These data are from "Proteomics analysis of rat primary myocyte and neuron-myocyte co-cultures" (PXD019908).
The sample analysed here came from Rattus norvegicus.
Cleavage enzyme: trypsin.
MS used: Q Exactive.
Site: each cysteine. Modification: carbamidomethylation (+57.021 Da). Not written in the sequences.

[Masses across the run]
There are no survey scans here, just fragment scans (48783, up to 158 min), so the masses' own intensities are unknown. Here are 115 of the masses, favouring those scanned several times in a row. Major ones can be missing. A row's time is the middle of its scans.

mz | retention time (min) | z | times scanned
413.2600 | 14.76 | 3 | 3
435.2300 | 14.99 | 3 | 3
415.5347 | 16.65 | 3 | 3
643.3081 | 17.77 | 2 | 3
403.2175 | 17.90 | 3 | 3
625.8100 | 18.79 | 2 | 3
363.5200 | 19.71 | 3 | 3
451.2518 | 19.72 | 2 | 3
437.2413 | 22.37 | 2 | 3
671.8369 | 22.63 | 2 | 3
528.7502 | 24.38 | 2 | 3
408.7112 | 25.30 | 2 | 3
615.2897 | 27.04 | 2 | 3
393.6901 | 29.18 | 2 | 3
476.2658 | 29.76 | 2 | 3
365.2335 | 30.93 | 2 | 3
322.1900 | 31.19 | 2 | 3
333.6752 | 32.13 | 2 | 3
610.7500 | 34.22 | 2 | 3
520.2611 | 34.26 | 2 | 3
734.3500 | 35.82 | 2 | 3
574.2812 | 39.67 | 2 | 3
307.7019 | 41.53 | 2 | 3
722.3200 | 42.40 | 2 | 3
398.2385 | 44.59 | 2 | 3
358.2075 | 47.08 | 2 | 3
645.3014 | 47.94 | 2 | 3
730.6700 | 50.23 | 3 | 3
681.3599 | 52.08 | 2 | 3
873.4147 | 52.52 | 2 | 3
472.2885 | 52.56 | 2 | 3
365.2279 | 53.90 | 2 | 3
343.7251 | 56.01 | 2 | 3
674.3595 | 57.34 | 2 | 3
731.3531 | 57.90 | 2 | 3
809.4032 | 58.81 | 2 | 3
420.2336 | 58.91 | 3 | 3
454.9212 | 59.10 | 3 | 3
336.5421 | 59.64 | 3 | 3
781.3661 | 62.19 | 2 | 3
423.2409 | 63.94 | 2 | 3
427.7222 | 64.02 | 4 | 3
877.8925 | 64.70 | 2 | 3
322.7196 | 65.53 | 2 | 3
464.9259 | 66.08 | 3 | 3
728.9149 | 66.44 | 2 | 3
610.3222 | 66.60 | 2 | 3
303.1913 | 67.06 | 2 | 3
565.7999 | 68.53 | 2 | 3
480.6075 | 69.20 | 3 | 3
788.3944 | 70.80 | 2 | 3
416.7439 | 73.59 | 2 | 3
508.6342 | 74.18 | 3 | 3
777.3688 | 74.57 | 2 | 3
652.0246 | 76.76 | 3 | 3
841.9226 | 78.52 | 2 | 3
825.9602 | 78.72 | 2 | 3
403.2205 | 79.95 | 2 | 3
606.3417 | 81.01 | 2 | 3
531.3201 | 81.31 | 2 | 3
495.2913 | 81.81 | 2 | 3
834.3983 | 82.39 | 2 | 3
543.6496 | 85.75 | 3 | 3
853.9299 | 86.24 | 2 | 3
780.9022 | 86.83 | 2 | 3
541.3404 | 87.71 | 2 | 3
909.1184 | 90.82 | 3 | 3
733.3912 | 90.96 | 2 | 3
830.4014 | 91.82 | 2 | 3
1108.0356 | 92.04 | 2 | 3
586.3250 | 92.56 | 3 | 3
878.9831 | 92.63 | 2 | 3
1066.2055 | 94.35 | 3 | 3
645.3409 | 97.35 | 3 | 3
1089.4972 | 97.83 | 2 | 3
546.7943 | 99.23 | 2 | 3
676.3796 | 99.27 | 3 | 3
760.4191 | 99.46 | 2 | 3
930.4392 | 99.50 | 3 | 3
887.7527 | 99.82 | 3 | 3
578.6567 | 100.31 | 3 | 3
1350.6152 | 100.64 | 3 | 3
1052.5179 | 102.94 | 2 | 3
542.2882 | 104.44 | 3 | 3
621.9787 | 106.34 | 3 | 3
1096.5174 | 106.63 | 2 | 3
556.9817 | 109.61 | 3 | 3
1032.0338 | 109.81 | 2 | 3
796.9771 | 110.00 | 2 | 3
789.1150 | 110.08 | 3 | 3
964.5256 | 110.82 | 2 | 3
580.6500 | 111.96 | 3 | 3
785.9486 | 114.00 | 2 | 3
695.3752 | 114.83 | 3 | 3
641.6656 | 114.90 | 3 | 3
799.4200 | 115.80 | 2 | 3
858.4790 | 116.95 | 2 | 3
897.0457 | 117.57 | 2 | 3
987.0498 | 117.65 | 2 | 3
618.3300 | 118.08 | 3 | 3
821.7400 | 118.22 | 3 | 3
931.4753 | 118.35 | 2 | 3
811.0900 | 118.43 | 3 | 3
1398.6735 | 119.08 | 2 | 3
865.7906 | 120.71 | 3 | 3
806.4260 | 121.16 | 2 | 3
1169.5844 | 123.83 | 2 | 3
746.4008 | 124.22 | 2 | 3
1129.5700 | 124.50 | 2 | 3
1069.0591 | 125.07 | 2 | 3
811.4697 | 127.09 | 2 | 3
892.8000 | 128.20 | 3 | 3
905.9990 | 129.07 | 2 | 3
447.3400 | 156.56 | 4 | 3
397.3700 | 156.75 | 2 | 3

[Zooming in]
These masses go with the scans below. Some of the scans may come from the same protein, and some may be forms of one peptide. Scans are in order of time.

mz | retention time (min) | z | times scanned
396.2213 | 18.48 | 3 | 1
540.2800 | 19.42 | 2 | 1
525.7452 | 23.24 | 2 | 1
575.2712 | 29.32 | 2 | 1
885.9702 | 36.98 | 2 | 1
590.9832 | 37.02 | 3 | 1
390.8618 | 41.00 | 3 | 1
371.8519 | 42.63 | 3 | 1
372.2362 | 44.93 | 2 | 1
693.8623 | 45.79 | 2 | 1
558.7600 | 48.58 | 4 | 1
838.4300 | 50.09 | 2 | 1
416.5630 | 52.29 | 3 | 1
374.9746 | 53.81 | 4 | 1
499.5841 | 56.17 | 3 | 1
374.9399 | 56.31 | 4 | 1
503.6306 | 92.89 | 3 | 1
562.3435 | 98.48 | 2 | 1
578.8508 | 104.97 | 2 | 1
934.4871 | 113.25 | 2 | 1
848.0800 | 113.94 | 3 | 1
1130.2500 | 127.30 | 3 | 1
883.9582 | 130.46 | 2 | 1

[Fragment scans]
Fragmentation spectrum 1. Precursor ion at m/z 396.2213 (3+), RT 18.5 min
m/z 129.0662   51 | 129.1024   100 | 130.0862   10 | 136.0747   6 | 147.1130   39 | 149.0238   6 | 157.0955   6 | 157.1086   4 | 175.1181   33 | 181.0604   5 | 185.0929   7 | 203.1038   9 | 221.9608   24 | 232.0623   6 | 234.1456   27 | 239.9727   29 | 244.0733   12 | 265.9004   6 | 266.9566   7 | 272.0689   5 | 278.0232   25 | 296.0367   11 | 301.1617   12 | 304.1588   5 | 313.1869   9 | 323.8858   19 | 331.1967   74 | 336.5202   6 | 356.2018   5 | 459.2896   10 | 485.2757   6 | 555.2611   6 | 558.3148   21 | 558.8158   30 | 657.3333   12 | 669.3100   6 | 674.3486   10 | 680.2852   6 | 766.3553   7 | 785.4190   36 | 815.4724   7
Best hit: AGSRPSTAKPSK, firm
Source protein: Dystonin (Dst, A0A8I5ZQD4)
Fragment annotation:
m/z 129.0662: b2
m/z 129.1024: y1-H2O
m/z 130.0862: y1-NH3
m/z 147.1130: y1
m/z 157.0955: y3-H2O++
m/z 234.1456: y2
m/z 301.1617: internal GSR
m/z 313.1869: y3-H2O
m/z 331.1967: y3
m/z 459.2896: y4
m/z 485.2757: internal PSTAK
m/z 558.3148: y11++
m/z 657.3333: b7
m/z 815.4724: y8

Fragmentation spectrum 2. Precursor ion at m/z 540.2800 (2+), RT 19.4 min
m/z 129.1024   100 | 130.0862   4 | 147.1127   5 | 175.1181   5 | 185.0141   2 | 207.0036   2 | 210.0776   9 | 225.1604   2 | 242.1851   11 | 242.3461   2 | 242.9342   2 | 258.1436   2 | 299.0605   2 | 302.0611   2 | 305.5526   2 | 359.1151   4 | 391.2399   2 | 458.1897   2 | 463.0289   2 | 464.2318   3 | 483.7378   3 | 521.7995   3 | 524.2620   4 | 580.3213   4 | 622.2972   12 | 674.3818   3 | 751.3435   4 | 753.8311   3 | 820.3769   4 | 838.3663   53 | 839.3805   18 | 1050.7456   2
Best hit: LKSEGTTSEK, firm
Source protein: Myb-binding protein 1A (Mybbp1a, O35821)
Fragment annotation:
m/z 129.1024: y1-H2O
m/z 130.0862: y1-NH3
m/z 147.1127: y1
m/z 225.1604: b2-NH3
m/z 242.1851: b2
m/z 258.1436: b5++
m/z 464.2318: y4
m/z 483.7378: y9++
m/z 622.2972: y6
m/z 751.3435: y7
m/z 838.3663: y8

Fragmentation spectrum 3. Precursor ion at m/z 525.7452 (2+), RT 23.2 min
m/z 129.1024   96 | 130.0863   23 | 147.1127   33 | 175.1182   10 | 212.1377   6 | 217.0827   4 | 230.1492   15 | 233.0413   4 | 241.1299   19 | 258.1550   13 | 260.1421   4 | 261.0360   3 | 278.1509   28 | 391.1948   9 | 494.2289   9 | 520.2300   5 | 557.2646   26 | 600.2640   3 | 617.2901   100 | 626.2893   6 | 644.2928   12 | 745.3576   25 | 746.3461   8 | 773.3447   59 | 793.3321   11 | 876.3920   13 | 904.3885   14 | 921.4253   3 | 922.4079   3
Best hit: TRPSDSEMK, firm
Source protein: Myb-binding protein 1A (Mybbp1a, O35821)
Fragment annotation:
m/z 129.1024: y1-H2O
m/z 130.0863: y1-NH3
m/z 147.1127: y1
m/z 217.0827: internal SE
m/z 241.1299: b2-NH3
m/z 258.1550: b2
m/z 260.1421: y2-H2O
m/z 278.1509: y2
m/z 494.2289: y4
m/z 557.2646: b5
m/z 626.2893: b6-H2O
m/z 644.2928: b6
m/z 773.3447: b7
m/z 793.3321: y7
m/z 904.3885: b8

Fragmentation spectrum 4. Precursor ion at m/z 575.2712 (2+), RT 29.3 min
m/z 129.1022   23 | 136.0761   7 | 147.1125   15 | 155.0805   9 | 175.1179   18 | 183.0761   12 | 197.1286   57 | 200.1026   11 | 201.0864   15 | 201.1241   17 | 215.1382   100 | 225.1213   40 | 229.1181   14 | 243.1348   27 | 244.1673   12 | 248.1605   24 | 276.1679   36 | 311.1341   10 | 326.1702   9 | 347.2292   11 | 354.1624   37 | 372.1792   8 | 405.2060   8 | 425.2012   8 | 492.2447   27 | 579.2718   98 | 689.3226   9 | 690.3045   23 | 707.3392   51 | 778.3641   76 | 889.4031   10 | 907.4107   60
Best hit: ELEAQSSETR, firm
Source protein: Myb-binding protein 1A (Mybbp1a, O35821)
Fragment annotation:
m/z 175.1179: y1
m/z 183.0761: internal EA-H2O
m/z 200.1026: internal AQ
m/z 201.0864: internal EA
m/z 215.1382: a2
m/z 225.1213: b2-H2O
m/z 243.1348: b2
m/z 276.1679: y2
m/z 354.1624: b3-H2O
m/z 372.1792: b3
m/z 405.2060: y3
m/z 425.2012: b4-H2O
m/z 492.2447: y4
m/z 579.2718: y5
m/z 689.3226: y6-H2O
m/z 690.3045: y6-NH3
m/z 707.3392: y6
m/z 778.3641: y7
m/z 889.4031: y8-H2O
m/z 907.4107: y8

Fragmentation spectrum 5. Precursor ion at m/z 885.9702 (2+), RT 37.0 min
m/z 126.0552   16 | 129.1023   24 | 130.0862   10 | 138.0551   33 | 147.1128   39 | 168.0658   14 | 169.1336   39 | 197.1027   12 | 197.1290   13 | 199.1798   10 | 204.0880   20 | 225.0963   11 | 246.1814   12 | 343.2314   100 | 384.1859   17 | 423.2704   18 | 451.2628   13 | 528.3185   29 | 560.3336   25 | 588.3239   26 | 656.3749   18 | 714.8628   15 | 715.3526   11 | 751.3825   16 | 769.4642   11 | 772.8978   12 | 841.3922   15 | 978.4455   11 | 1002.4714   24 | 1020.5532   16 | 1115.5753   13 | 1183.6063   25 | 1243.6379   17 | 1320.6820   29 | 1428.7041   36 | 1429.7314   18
Best hit: ILSHHYNHLQGQPVK, firm
Source protein: Myb-binding protein 1A (Mybbp1a, O35821)
Fragment annotation:
m/z 129.1023: y1-H2O
m/z 130.0862: y1-NH3
m/z 147.1128: y1
m/z 169.1336: internal PV-CO
m/z 197.1027: internal SH-CO
m/z 197.1290: internal PV
m/z 199.1798: a2
m/z 225.0963: internal SH
m/z 246.1814: y2
m/z 343.2314: y3
m/z 423.2704: a4
m/z 451.2628: b4
m/z 528.3185: y5
m/z 560.3336: a5
m/z 588.3239: b5
m/z 656.3749: y6
m/z 714.8628: b12++
m/z 751.3825: b6
m/z 769.4642: y7
m/z 772.8978: y13++
m/z 1002.4714: b8
m/z 1020.5532: y9
m/z 1115.5753: b9
m/z 1183.6063: y10
m/z 1243.6379: b10
m/z 1320.6820: y11
m/z 1428.7041: b12

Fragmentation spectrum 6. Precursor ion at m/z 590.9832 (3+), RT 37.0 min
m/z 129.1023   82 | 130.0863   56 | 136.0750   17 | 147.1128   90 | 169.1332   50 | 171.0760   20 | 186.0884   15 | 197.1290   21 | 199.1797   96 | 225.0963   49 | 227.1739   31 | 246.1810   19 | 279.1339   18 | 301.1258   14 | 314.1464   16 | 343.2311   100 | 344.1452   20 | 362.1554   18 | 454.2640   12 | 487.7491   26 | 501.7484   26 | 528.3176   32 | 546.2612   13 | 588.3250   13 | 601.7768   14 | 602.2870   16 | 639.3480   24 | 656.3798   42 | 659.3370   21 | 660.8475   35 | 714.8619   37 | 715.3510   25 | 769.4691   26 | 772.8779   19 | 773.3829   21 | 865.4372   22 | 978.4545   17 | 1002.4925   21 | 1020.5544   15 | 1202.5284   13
The same neutral mass as scan 5, at another charge and at about the same time. Recurring here: scan 5's b12++, y1, y2, y3, y5, y6, y7 and y9.
Best hit: ILSHHYNHLQGQPVK, firm
Source protein: Myb-binding protein 1A (Mybbp1a, O35821)
Fragment annotation:
m/z 129.1023: y1-H2O
m/z 130.0863: y1-NH3
m/z 136.0750: immonium Y
m/z 147.1128: y1
m/z 169.1332: internal PV-CO
m/z 186.0884: internal QG
m/z 197.1290: internal PV
m/z 199.1797: a2
m/z 225.0963: internal SH
m/z 227.1739: b2
m/z 246.1810: y2
m/z 314.1464: internal QGQ
m/z 343.2311: y3
m/z 344.1452: internal SHH-H2O
m/z 362.1554: internal SHH
m/z 454.2640: y4-NH3
m/z 501.7484: b8++
m/z 528.3176: y5
m/z 588.3250: b5
m/z 639.3480: y6-NH3
m/z 656.3798: y6
m/z 660.8475: y11++
m/z 714.8619: b12++
m/z 769.4691: y7
m/z 772.8779: y13++
m/z 773.3829: y13++ M+1
m/z 865.4372: b7
m/z 1002.4925: b8
m/z 1020.5544: y9

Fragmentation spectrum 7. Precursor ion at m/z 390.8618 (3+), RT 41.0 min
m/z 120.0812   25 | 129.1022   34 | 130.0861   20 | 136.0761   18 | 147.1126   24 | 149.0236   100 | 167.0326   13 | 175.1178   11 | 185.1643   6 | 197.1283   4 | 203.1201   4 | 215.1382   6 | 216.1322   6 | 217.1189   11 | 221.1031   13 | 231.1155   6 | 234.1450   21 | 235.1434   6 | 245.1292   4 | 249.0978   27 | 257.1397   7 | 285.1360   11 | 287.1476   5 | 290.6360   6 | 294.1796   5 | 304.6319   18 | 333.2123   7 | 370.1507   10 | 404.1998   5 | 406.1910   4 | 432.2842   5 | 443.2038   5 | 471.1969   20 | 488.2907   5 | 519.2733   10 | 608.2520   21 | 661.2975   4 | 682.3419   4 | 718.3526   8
Best hit: HFGEHMVVSK, firm
Source protein: Myb-binding protein 1A (Mybbp1a, O35821)
Fragment annotation:
m/z 120.0812: immonium F
m/z 129.1022: y1-H2O
m/z 130.0861: y1-NH3
m/z 147.1126: y1
m/z 216.1322: y2-H2O
m/z 217.1189: y2-NH3
m/z 234.1450: y2
m/z 257.1397: a2
m/z 285.1360: b2
m/z 304.6319: b5++
m/z 333.2123: y3
m/z 370.1507: b6++
m/z 432.2842: y4
m/z 443.2038: a4
m/z 471.1969: b4
m/z 608.2520: b5

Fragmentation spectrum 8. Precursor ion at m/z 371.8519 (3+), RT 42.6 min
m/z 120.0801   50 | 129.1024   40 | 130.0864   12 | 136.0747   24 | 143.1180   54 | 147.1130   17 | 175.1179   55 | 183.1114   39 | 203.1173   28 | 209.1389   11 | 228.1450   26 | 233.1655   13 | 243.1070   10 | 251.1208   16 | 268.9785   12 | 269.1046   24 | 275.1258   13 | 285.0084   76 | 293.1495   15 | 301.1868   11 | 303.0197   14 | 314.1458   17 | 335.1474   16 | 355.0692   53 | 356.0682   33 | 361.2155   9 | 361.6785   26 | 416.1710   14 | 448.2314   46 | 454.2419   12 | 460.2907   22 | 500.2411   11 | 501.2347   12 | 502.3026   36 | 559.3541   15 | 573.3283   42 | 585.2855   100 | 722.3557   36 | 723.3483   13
Best hit: IFMHHLCR, firm
Source protein: Myb-binding protein 1A (Mybbp1a, O35821)
Fragment annotation:
m/z 120.0801: immonium F
m/z 175.1179: y1
m/z 233.1655: a2
m/z 293.1495: y4++
m/z 335.1474: y2
m/z 361.6785: y5++
m/z 416.1710: internal FMH
m/z 448.2314: y3
m/z 585.2855: y4
m/z 722.3557: y5

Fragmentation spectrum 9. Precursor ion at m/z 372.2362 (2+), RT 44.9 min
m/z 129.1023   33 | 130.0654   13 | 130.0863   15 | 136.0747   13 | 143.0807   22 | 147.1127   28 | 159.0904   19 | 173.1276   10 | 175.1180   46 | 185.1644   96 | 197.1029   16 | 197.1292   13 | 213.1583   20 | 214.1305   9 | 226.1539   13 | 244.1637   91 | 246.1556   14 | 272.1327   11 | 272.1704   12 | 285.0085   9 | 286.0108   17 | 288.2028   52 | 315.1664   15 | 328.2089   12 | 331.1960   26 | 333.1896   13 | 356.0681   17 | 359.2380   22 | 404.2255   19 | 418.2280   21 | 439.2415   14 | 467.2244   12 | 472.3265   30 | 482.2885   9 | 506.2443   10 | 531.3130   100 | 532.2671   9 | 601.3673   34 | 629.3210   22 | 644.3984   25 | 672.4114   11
Best hit: VILSSPK, firm
Source protein: Myb-binding protein 1A (Mybbp1a, O35821)
Fragment annotation:
m/z 129.1023: y1-H2O
m/z 130.0863: y1-NH3
m/z 147.1127: y1
m/z 185.1644: a2
m/z 213.1583: b2
m/z 226.1539: y2-H2O
m/z 244.1637: y2
m/z 331.1960: y3
m/z 418.2280: y4
m/z 482.2885: b5-H2O
m/z 531.3130: y5
m/z 644.3984: y6

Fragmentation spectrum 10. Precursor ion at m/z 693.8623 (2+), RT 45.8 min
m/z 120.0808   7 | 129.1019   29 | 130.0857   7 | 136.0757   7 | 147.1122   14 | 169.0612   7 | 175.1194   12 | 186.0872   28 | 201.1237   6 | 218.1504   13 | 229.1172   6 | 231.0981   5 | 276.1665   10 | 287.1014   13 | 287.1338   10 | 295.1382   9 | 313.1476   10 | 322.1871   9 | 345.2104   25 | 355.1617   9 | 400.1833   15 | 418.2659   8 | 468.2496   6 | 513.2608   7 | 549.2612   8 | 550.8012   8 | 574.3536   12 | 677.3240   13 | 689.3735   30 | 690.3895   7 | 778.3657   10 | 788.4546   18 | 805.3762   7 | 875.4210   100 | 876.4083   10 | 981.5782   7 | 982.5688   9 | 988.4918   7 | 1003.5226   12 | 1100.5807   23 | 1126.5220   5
Best hit: ANTPSQVN(deam)GVTVAK, firm
Source protein: Myb-binding protein 1A (Mybbp1a, O35821)
Fragment annotation:
m/z 129.1019: y1-H2O
m/z 130.0857: y1-NH3
m/z 147.1122: y1
m/z 169.0612: b2-NH3
m/z 186.0872: b2
m/z 201.1237: y2-NH3
m/z 218.1504: y2
m/z 287.1338: b3
m/z 295.1382: internal NTP-H2O
m/z 313.1476: internal NTP
m/z 400.1833: internal NTPS
m/z 418.2659: y4
m/z 550.8012: y11++
m/z 574.3536: y6
m/z 689.3735: y7
m/z 788.4546: y8
m/z 1003.5226: y10
m/z 1100.5807: y11

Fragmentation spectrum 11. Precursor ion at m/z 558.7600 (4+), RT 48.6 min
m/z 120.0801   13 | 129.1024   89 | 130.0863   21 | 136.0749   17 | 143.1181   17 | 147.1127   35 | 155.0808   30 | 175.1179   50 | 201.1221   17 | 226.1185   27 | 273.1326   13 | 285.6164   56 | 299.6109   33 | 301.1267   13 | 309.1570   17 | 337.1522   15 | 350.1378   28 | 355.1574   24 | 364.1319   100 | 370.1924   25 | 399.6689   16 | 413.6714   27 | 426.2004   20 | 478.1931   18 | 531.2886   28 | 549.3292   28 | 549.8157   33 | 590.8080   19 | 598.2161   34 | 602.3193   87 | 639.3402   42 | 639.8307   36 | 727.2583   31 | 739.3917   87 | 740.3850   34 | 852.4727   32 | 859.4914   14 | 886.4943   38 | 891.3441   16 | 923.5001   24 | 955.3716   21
Best hit: HYCHEVEPGAEALHAQVER, firm
Source protein: Myb-binding protein 1A (Mybbp1a, O35821)
Fragment annotation:
m/z 136.0749: immonium Y
m/z 155.0808: internal PG
m/z 175.1179: y1
m/z 226.1185: internal PGA
m/z 273.1326: a2
m/z 299.6109: b4++
m/z 301.1267: b2
m/z 355.1574: internal EPGA
m/z 364.1319: b5++
m/z 370.1924: y6++
m/z 413.6714: b6++
m/z 478.1931: b7++
m/z 531.2886: y4
m/z 590.8080: y11++
m/z 598.2161: b4
m/z 602.3193: y5
m/z 639.3402: y12++
m/z 727.2583: b5
m/z 739.3917: y6
m/z 852.4727: y7
m/z 923.5001: y8
m/z 955.3716: b7

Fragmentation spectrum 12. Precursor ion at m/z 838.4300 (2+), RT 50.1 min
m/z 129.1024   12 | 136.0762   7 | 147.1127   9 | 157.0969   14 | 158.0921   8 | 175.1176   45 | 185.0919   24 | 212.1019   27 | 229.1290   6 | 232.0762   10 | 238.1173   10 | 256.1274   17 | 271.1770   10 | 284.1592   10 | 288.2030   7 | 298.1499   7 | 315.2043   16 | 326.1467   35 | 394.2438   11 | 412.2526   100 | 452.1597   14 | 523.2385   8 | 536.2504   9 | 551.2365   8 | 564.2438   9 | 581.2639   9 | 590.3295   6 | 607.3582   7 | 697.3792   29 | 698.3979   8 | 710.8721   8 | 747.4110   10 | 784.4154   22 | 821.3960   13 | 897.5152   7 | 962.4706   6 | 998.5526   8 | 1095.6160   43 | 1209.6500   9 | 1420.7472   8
Best hit: SPAPNNPTLSPSTPPAK, firm
Source protein: Myb-binding protein 1A (Mybbp1a, O35821)
Fragment annotation:
m/z 129.1024: y1-H2O
m/z 147.1127: y1
m/z 157.0969: a2
m/z 185.0919: b2
m/z 212.1019: internal PN
m/z 238.1173: b3-H2O
m/z 256.1274: b3
m/z 315.2043: y3
m/z 326.1467: internal PNN
m/z 394.2438: y4-H2O
m/z 412.2526: y4
m/z 564.2438: b6-NH3
m/z 581.2639: b6
m/z 697.3792: y7
m/z 710.8721: y14++
m/z 784.4154: y8
m/z 897.5152: y9
m/z 962.4706: b10-NH3
m/z 998.5526: y10
m/z 1095.6160: y11
m/z 1209.6500: y12
m/z 1420.7472: y14

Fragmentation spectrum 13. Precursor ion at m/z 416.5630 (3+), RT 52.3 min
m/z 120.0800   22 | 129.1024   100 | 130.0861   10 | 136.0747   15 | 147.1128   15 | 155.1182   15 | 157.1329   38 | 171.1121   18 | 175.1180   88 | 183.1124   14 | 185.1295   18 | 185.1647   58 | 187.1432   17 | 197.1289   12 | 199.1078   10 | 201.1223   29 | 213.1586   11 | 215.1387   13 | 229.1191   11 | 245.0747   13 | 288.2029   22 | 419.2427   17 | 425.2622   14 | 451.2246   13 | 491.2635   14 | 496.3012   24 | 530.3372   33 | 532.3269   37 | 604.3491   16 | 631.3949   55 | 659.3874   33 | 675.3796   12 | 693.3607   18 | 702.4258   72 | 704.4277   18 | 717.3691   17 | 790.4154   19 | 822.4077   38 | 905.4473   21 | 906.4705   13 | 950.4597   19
Best hit: LALQENKFER, firm
Source protein: Myb-binding protein 1A (Mybbp1a, O35821)
Fragment annotation:
m/z 120.0800: immonium F
m/z 157.1329: a2
m/z 175.1180: y1
m/z 185.1295: b2
m/z 451.2246: y3
m/z 693.3607: y5
m/z 822.4077: y6
m/z 950.4597: y7
Likely co-fragmented peptide: KAVLMIR (2+), giving y2 288.2029, y3 419.2427, y4 532.3269, y5 631.3949, y6 702.4258

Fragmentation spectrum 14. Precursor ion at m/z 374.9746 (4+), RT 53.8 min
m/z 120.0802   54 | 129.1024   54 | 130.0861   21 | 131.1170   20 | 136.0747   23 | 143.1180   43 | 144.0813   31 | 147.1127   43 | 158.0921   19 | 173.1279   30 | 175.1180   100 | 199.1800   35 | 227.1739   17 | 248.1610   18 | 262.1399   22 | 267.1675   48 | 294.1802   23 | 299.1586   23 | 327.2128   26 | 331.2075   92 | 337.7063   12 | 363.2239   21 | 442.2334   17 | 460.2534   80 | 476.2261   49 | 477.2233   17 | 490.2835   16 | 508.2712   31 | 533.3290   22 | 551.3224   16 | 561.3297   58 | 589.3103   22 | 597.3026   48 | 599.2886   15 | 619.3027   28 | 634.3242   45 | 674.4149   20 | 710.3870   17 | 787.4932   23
Best hit: GLRPHLLIHEGVR, firm
Source protein: Phospholysine phosphohistidine inorganic pyrophosphate phosphatase (Lhpp, Q5I0D5)
Fragment annotation:
m/z 143.1180: a2
m/z 158.0921: y1-NH3
m/z 175.1180: y1
m/z 199.1800: internal LL-CO
m/z 227.1739: internal LL
m/z 299.1586: y5++
m/z 327.2128: b3
m/z 331.2075: y3
m/z 337.7063: b6++
m/z 442.2334: y4-H2O
m/z 460.2534: y4
m/z 533.3290: a5
m/z 561.3297: b5
m/z 597.3026: y5
m/z 674.4149: b6
m/z 710.3870: y6
m/z 787.4932: b7

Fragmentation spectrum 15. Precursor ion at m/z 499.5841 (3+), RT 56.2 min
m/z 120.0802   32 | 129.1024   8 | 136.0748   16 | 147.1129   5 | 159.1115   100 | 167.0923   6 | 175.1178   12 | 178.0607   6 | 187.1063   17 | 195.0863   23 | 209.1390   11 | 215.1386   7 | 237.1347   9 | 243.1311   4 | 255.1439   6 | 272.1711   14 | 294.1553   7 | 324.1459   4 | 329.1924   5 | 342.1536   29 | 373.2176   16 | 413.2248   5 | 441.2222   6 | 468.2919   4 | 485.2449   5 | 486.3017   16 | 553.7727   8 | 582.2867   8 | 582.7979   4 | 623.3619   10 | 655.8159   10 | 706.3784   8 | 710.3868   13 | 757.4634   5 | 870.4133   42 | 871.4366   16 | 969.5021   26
Best hit: SVFGHVCSHLTPR, firm
Source protein: Myb-binding protein 1A (Mybbp1a, O35821)
Fragment annotation:
m/z 120.0802: immonium F
m/z 159.1115: a2
m/z 167.0923: internal GH-CO
m/z 175.1178: y1
m/z 187.1063: b2
m/z 195.0863: internal GH
m/z 209.1390: internal HV-CO
m/z 215.1386: internal LT
m/z 237.1347: internal HV
m/z 255.1439: y2-NH3
m/z 272.1711: y2
m/z 294.1553: internal GHV
m/z 342.1536: internal FGH
m/z 373.2176: y3
m/z 441.2222: internal VFGH
m/z 468.2919: y4-H2O
m/z 485.2449: y8++
m/z 486.3017: y4
m/z 553.7727: y9++
m/z 582.2867: y10++
m/z 623.3619: y5
m/z 655.8159: y11++
m/z 710.3868: y6
m/z 870.4133: y7
m/z 969.5021: y8

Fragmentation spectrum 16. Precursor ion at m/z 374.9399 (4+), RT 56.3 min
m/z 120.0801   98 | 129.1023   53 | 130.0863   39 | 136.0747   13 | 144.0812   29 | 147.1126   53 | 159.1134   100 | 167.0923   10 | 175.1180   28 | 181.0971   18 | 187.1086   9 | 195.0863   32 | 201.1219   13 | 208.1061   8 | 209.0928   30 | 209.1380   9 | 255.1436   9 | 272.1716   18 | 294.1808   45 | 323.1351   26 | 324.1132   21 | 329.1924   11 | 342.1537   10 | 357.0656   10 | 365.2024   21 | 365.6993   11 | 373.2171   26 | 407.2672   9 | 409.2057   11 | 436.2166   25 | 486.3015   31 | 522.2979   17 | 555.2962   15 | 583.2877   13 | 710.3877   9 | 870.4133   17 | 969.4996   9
The same neutral mass as scan 15, at another charge and at about the same time. Recurring here: that scan's b2, y1, y2, y3, y4, y6, y7 and y8.
Best hit: SVFGHVCSHLTPR, firm
Source protein: Myb-binding protein 1A (Mybbp1a, O35821)
Fragment annotation:
m/z 120.0801: immonium F
m/z 159.1134: a2
m/z 167.0923: internal GH-CO
m/z 175.1180: y1
m/z 187.1086: b2
m/z 195.0863: internal GH
m/z 255.1436: y2-NH3
m/z 272.1716: y2
m/z 342.1537: internal FGH
m/z 373.2171: y3
m/z 409.2057: b11+++
m/z 486.3015: y4
m/z 710.3877: y6
m/z 870.4133: y7
m/z 969.4996: y8

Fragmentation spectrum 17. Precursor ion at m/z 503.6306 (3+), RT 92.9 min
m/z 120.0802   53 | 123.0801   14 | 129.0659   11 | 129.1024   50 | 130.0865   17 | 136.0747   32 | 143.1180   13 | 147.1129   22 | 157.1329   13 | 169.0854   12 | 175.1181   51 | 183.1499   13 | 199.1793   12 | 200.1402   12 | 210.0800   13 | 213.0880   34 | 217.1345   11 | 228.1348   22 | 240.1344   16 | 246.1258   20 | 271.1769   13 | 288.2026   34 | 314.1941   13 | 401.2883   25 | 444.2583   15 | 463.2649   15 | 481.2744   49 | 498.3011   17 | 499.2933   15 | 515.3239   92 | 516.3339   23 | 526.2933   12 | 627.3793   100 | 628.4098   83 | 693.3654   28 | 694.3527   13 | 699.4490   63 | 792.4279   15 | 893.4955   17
Best hit: EQKLPDVALNLLR, firm
Source protein: Myb-binding protein 1A (Mybbp1a, O35821)
Fragment annotation:
m/z 175.1181: y1
m/z 200.1402: internal LN-CO
m/z 213.0880: internal PD
m/z 228.1348: internal LN
m/z 271.1769: y2-NH3
m/z 288.2026: y2
m/z 401.2883: y3
m/z 481.2744: b4-H2O
m/z 498.3011: y4-NH3
m/z 499.2933: b4
m/z 515.3239: y4
m/z 628.4098: y5
m/z 693.3654: b6-H2O
m/z 694.3527: b6-NH3
m/z 699.4490: y6
m/z 792.4279: b7-H2O

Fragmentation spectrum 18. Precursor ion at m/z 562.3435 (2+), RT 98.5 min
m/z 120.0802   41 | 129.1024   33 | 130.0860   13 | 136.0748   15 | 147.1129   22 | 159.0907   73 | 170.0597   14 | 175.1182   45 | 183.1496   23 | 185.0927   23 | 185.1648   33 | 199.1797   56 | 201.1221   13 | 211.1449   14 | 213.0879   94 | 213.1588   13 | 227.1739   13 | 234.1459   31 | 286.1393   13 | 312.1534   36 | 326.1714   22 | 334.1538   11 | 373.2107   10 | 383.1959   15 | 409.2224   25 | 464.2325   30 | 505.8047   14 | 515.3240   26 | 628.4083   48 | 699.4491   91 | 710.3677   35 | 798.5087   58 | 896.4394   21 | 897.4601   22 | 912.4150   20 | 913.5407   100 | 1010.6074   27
Against scan 17, the neutral mass is about 385.20 Da lighter. Shared peaks include scan 17's y1, y4, y5 and y6.
Best hit: LPDVALNLLR, firm
Source protein: Myb-binding protein 1A (Mybbp1a, O35821)
Fragment annotation:
m/z 175.1182: y1
m/z 183.1496: a2
m/z 211.1449: b2
m/z 286.1393: internal DVA
m/z 312.1534: internal PDV
m/z 326.1714: b3
m/z 505.8047: y9++
m/z 515.3240: y4
m/z 628.4083: y5
m/z 699.4491: y6
m/z 798.5087: y7
m/z 913.5407: y8
m/z 1010.6074: y9

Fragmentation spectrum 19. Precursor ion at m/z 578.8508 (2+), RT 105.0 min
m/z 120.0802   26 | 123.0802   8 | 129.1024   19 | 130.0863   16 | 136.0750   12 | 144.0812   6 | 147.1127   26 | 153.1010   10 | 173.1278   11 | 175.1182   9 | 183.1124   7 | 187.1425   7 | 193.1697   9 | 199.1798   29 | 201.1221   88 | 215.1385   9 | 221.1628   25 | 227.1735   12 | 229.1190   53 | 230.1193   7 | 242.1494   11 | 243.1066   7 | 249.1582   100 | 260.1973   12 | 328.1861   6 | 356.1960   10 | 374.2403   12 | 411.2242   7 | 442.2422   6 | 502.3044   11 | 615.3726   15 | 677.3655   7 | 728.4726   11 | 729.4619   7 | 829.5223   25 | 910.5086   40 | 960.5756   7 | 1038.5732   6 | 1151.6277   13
Best hit: DLVTLIQNIK, firm
Source protein: Receptor-type tyrosine-protein phosphatase C (Ptprc, P04157)
Fragment annotation:
m/z 129.1024: y1-H2O
m/z 130.0863: y1-NH3
m/z 147.1127: y1
m/z 187.1425: internal TL-CO
m/z 199.1798: internal LI-CO
m/z 201.1221: a2
m/z 215.1385: internal TL
m/z 227.1735: internal LI
m/z 229.1190: b2
m/z 242.1494: internal IQ
m/z 260.1973: y2
m/z 328.1861: b3
m/z 356.1960: internal IQN
m/z 374.2403: y3
m/z 411.2242: b4-H2O
m/z 502.3044: y4
m/z 615.3726: y5
m/z 728.4726: y6
m/z 829.5223: y7

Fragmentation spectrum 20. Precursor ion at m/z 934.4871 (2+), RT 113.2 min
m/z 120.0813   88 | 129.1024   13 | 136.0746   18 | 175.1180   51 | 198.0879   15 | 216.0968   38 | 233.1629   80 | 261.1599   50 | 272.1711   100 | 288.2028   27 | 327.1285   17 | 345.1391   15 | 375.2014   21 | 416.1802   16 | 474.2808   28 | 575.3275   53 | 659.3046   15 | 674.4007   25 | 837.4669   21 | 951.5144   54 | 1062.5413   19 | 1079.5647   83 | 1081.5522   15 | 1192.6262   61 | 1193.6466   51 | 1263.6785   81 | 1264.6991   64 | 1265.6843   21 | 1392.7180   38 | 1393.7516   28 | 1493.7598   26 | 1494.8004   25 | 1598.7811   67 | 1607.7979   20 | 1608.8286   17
Best hit: FLNTEALQNYVTWLR, firm
Source protein: Myb-binding protein 1A (Mybbp1a, O35821)
Fragment annotation:
m/z 120.0813: immonium F
m/z 136.0746: immonium Y
m/z 175.1180: y1
m/z 198.0879: internal NT-H2O
m/z 216.0968: internal NT
m/z 233.1629: a2
m/z 261.1599: b2
m/z 288.2028: y2
m/z 327.1285: internal NTE-H2O
m/z 345.1391: internal NTE
m/z 375.2014: b3
m/z 474.2808: y3
m/z 575.3275: y4
m/z 659.3046: b6-NH3
m/z 674.4007: y5
m/z 837.4669: y6
m/z 951.5144: y7
m/z 1062.5413: y8-NH3
m/z 1079.5647: y8
m/z 1192.6262: y9
m/z 1263.6785: y10
m/z 1392.7180: y11
m/z 1493.7598: y12
m/z 1607.7979: y13

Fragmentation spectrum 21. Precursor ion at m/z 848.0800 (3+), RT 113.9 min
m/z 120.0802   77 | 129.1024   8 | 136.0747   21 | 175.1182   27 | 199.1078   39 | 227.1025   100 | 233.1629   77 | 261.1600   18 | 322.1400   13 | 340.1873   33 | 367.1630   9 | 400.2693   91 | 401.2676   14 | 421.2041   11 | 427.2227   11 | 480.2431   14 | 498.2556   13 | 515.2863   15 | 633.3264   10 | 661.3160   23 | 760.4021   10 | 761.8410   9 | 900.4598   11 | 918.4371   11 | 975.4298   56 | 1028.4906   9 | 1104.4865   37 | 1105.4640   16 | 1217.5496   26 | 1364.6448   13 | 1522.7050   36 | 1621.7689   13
Best hit: FIPEISAYVGTFLEGCQDDPKR, firm
Source protein: Myb-binding protein 1A (Mybbp1a, O35821)
Fragment annotation:
m/z 120.0802: immonium F
m/z 136.0747: immonium Y
m/z 175.1182: y1
m/z 199.1078: internal PE-CO
m/z 227.1025: internal PE
m/z 233.1629: a2
m/z 261.1600: b2
m/z 322.1400: internal SAY
m/z 340.1873: internal IPE
m/z 400.2693: y3
m/z 498.2556: internal PEISA
m/z 515.2863: y4
m/z 661.3160: internal PEISAY
m/z 761.8410: y13++
m/z 975.4298: y8
m/z 1028.4906: y18++
m/z 1104.4865: y9
m/z 1217.5496: y10
m/z 1364.6448: y11
m/z 1522.7050: y13
m/z 1621.7689: y14

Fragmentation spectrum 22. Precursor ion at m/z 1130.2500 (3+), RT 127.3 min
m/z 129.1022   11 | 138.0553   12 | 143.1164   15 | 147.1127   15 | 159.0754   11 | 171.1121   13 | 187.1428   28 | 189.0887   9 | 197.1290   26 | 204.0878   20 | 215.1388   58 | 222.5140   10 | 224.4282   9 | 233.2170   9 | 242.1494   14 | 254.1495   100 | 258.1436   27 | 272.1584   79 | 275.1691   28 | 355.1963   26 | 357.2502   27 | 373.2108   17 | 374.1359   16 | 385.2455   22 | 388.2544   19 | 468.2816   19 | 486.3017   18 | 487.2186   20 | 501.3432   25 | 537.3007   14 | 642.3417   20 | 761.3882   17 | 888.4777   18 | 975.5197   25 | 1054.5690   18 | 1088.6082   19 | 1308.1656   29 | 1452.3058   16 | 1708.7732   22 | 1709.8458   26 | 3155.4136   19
Best hit: not identified

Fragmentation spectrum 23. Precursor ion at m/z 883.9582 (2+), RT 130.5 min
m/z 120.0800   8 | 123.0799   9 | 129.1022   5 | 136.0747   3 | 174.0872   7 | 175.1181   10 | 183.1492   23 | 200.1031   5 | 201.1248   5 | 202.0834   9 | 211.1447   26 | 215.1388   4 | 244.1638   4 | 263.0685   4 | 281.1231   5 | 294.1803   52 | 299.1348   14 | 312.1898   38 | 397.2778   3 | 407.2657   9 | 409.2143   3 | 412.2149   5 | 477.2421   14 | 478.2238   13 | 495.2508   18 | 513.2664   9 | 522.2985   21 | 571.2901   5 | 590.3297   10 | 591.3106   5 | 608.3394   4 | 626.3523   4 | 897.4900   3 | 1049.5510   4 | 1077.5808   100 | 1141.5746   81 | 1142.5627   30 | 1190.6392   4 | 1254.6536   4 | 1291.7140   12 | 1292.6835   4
Best hit: NSPLTIPM(ox)FLDLFSR, firm
Source protein: Myb-binding protein 1A (Mybbp1a, O35821)
Fragment annotation:
m/z 120.0800: immonium F
m/z 174.0872: a2
m/z 175.1181: y1
m/z 202.0834: b2
m/z 281.1231: b3-H2O
m/z 294.1803: internal PLT-H2O
m/z 299.1348: b3
m/z 312.1898: internal PLT
m/z 409.2143: y3
m/z 412.2149: b4
m/z 495.2508: b5-H2O
m/z 513.2664: b5
m/z 522.2985: y4
m/z 571.2901: y9++
m/z 608.3394: b6-H2O
m/z 626.3523: b6
m/z 897.4900: y7
m/z 1141.5746: y9
m/z 1254.6536: y10

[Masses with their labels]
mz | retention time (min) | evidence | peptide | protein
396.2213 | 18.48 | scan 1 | AGSRPSTAKPSK | Dst
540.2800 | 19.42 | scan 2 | LKSEGTTSEK | Mybbp1a
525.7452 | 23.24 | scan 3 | TRPSDSEMK | Mybbp1a
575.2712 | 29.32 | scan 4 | ELEAQSSETR | Mybbp1a
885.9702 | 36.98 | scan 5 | ILSHHYNHLQGQPVK | Mybbp1a
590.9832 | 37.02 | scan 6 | ILSHHYNHLQGQPVK | Mybbp1a
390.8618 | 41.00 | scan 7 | HFGEHMVVSK | Mybbp1a
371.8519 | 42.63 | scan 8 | IFMHHLCR | Mybbp1a
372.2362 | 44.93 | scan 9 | VILSSPK | Mybbp1a
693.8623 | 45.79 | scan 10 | ANTPSQVN(deam)GVTVAK | Mybbp1a
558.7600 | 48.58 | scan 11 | HYCHEVEPGAEALHAQVER | Mybbp1a
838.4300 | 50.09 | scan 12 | SPAPNNPTLSPSTPPAK | Mybbp1a
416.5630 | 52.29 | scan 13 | LALQENKFER | Mybbp1a
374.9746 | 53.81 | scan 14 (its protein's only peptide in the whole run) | GLRPHLLIHEGVR | Lhpp (rests on one peptide)
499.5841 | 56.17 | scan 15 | SVFGHVCSHLTPR | Mybbp1a
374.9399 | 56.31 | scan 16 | SVFGHVCSHLTPR | Mybbp1a
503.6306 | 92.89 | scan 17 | EQKLPDVALNLLR | Mybbp1a
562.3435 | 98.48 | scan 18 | LPDVALNLLR | Mybbp1a
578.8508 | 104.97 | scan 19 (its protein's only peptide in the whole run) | DLVTLIQNIK | Ptprc (rests on one peptide)
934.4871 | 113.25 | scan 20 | FLNTEALQNYVTWLR | Mybbp1a
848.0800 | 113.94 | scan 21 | FIPEISAYVGTFLEGCQDDPKR | Mybbp1a
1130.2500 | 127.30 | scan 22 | unknown | -
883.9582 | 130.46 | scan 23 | NSPLTIPM(ox)FLDLFSR | Mybbp1a

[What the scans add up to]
- Scans 2, 3, 4, 5, 6, 7, 8, 9, 10, 11, 12, 13, 15, 16, 17, 18, 20, 21 and 23: 17 peptides of Myb-binding protein 1A (Mybbp1a, O35821). These scans cover residues 61-69, 163-177, 205-211, 259-281, 330-339, 346-367, 395-409, 580-589, 670-682, 876-883, 886-904, 987-1001, 1187-1196 and 1232-1262 of its 1344 residues.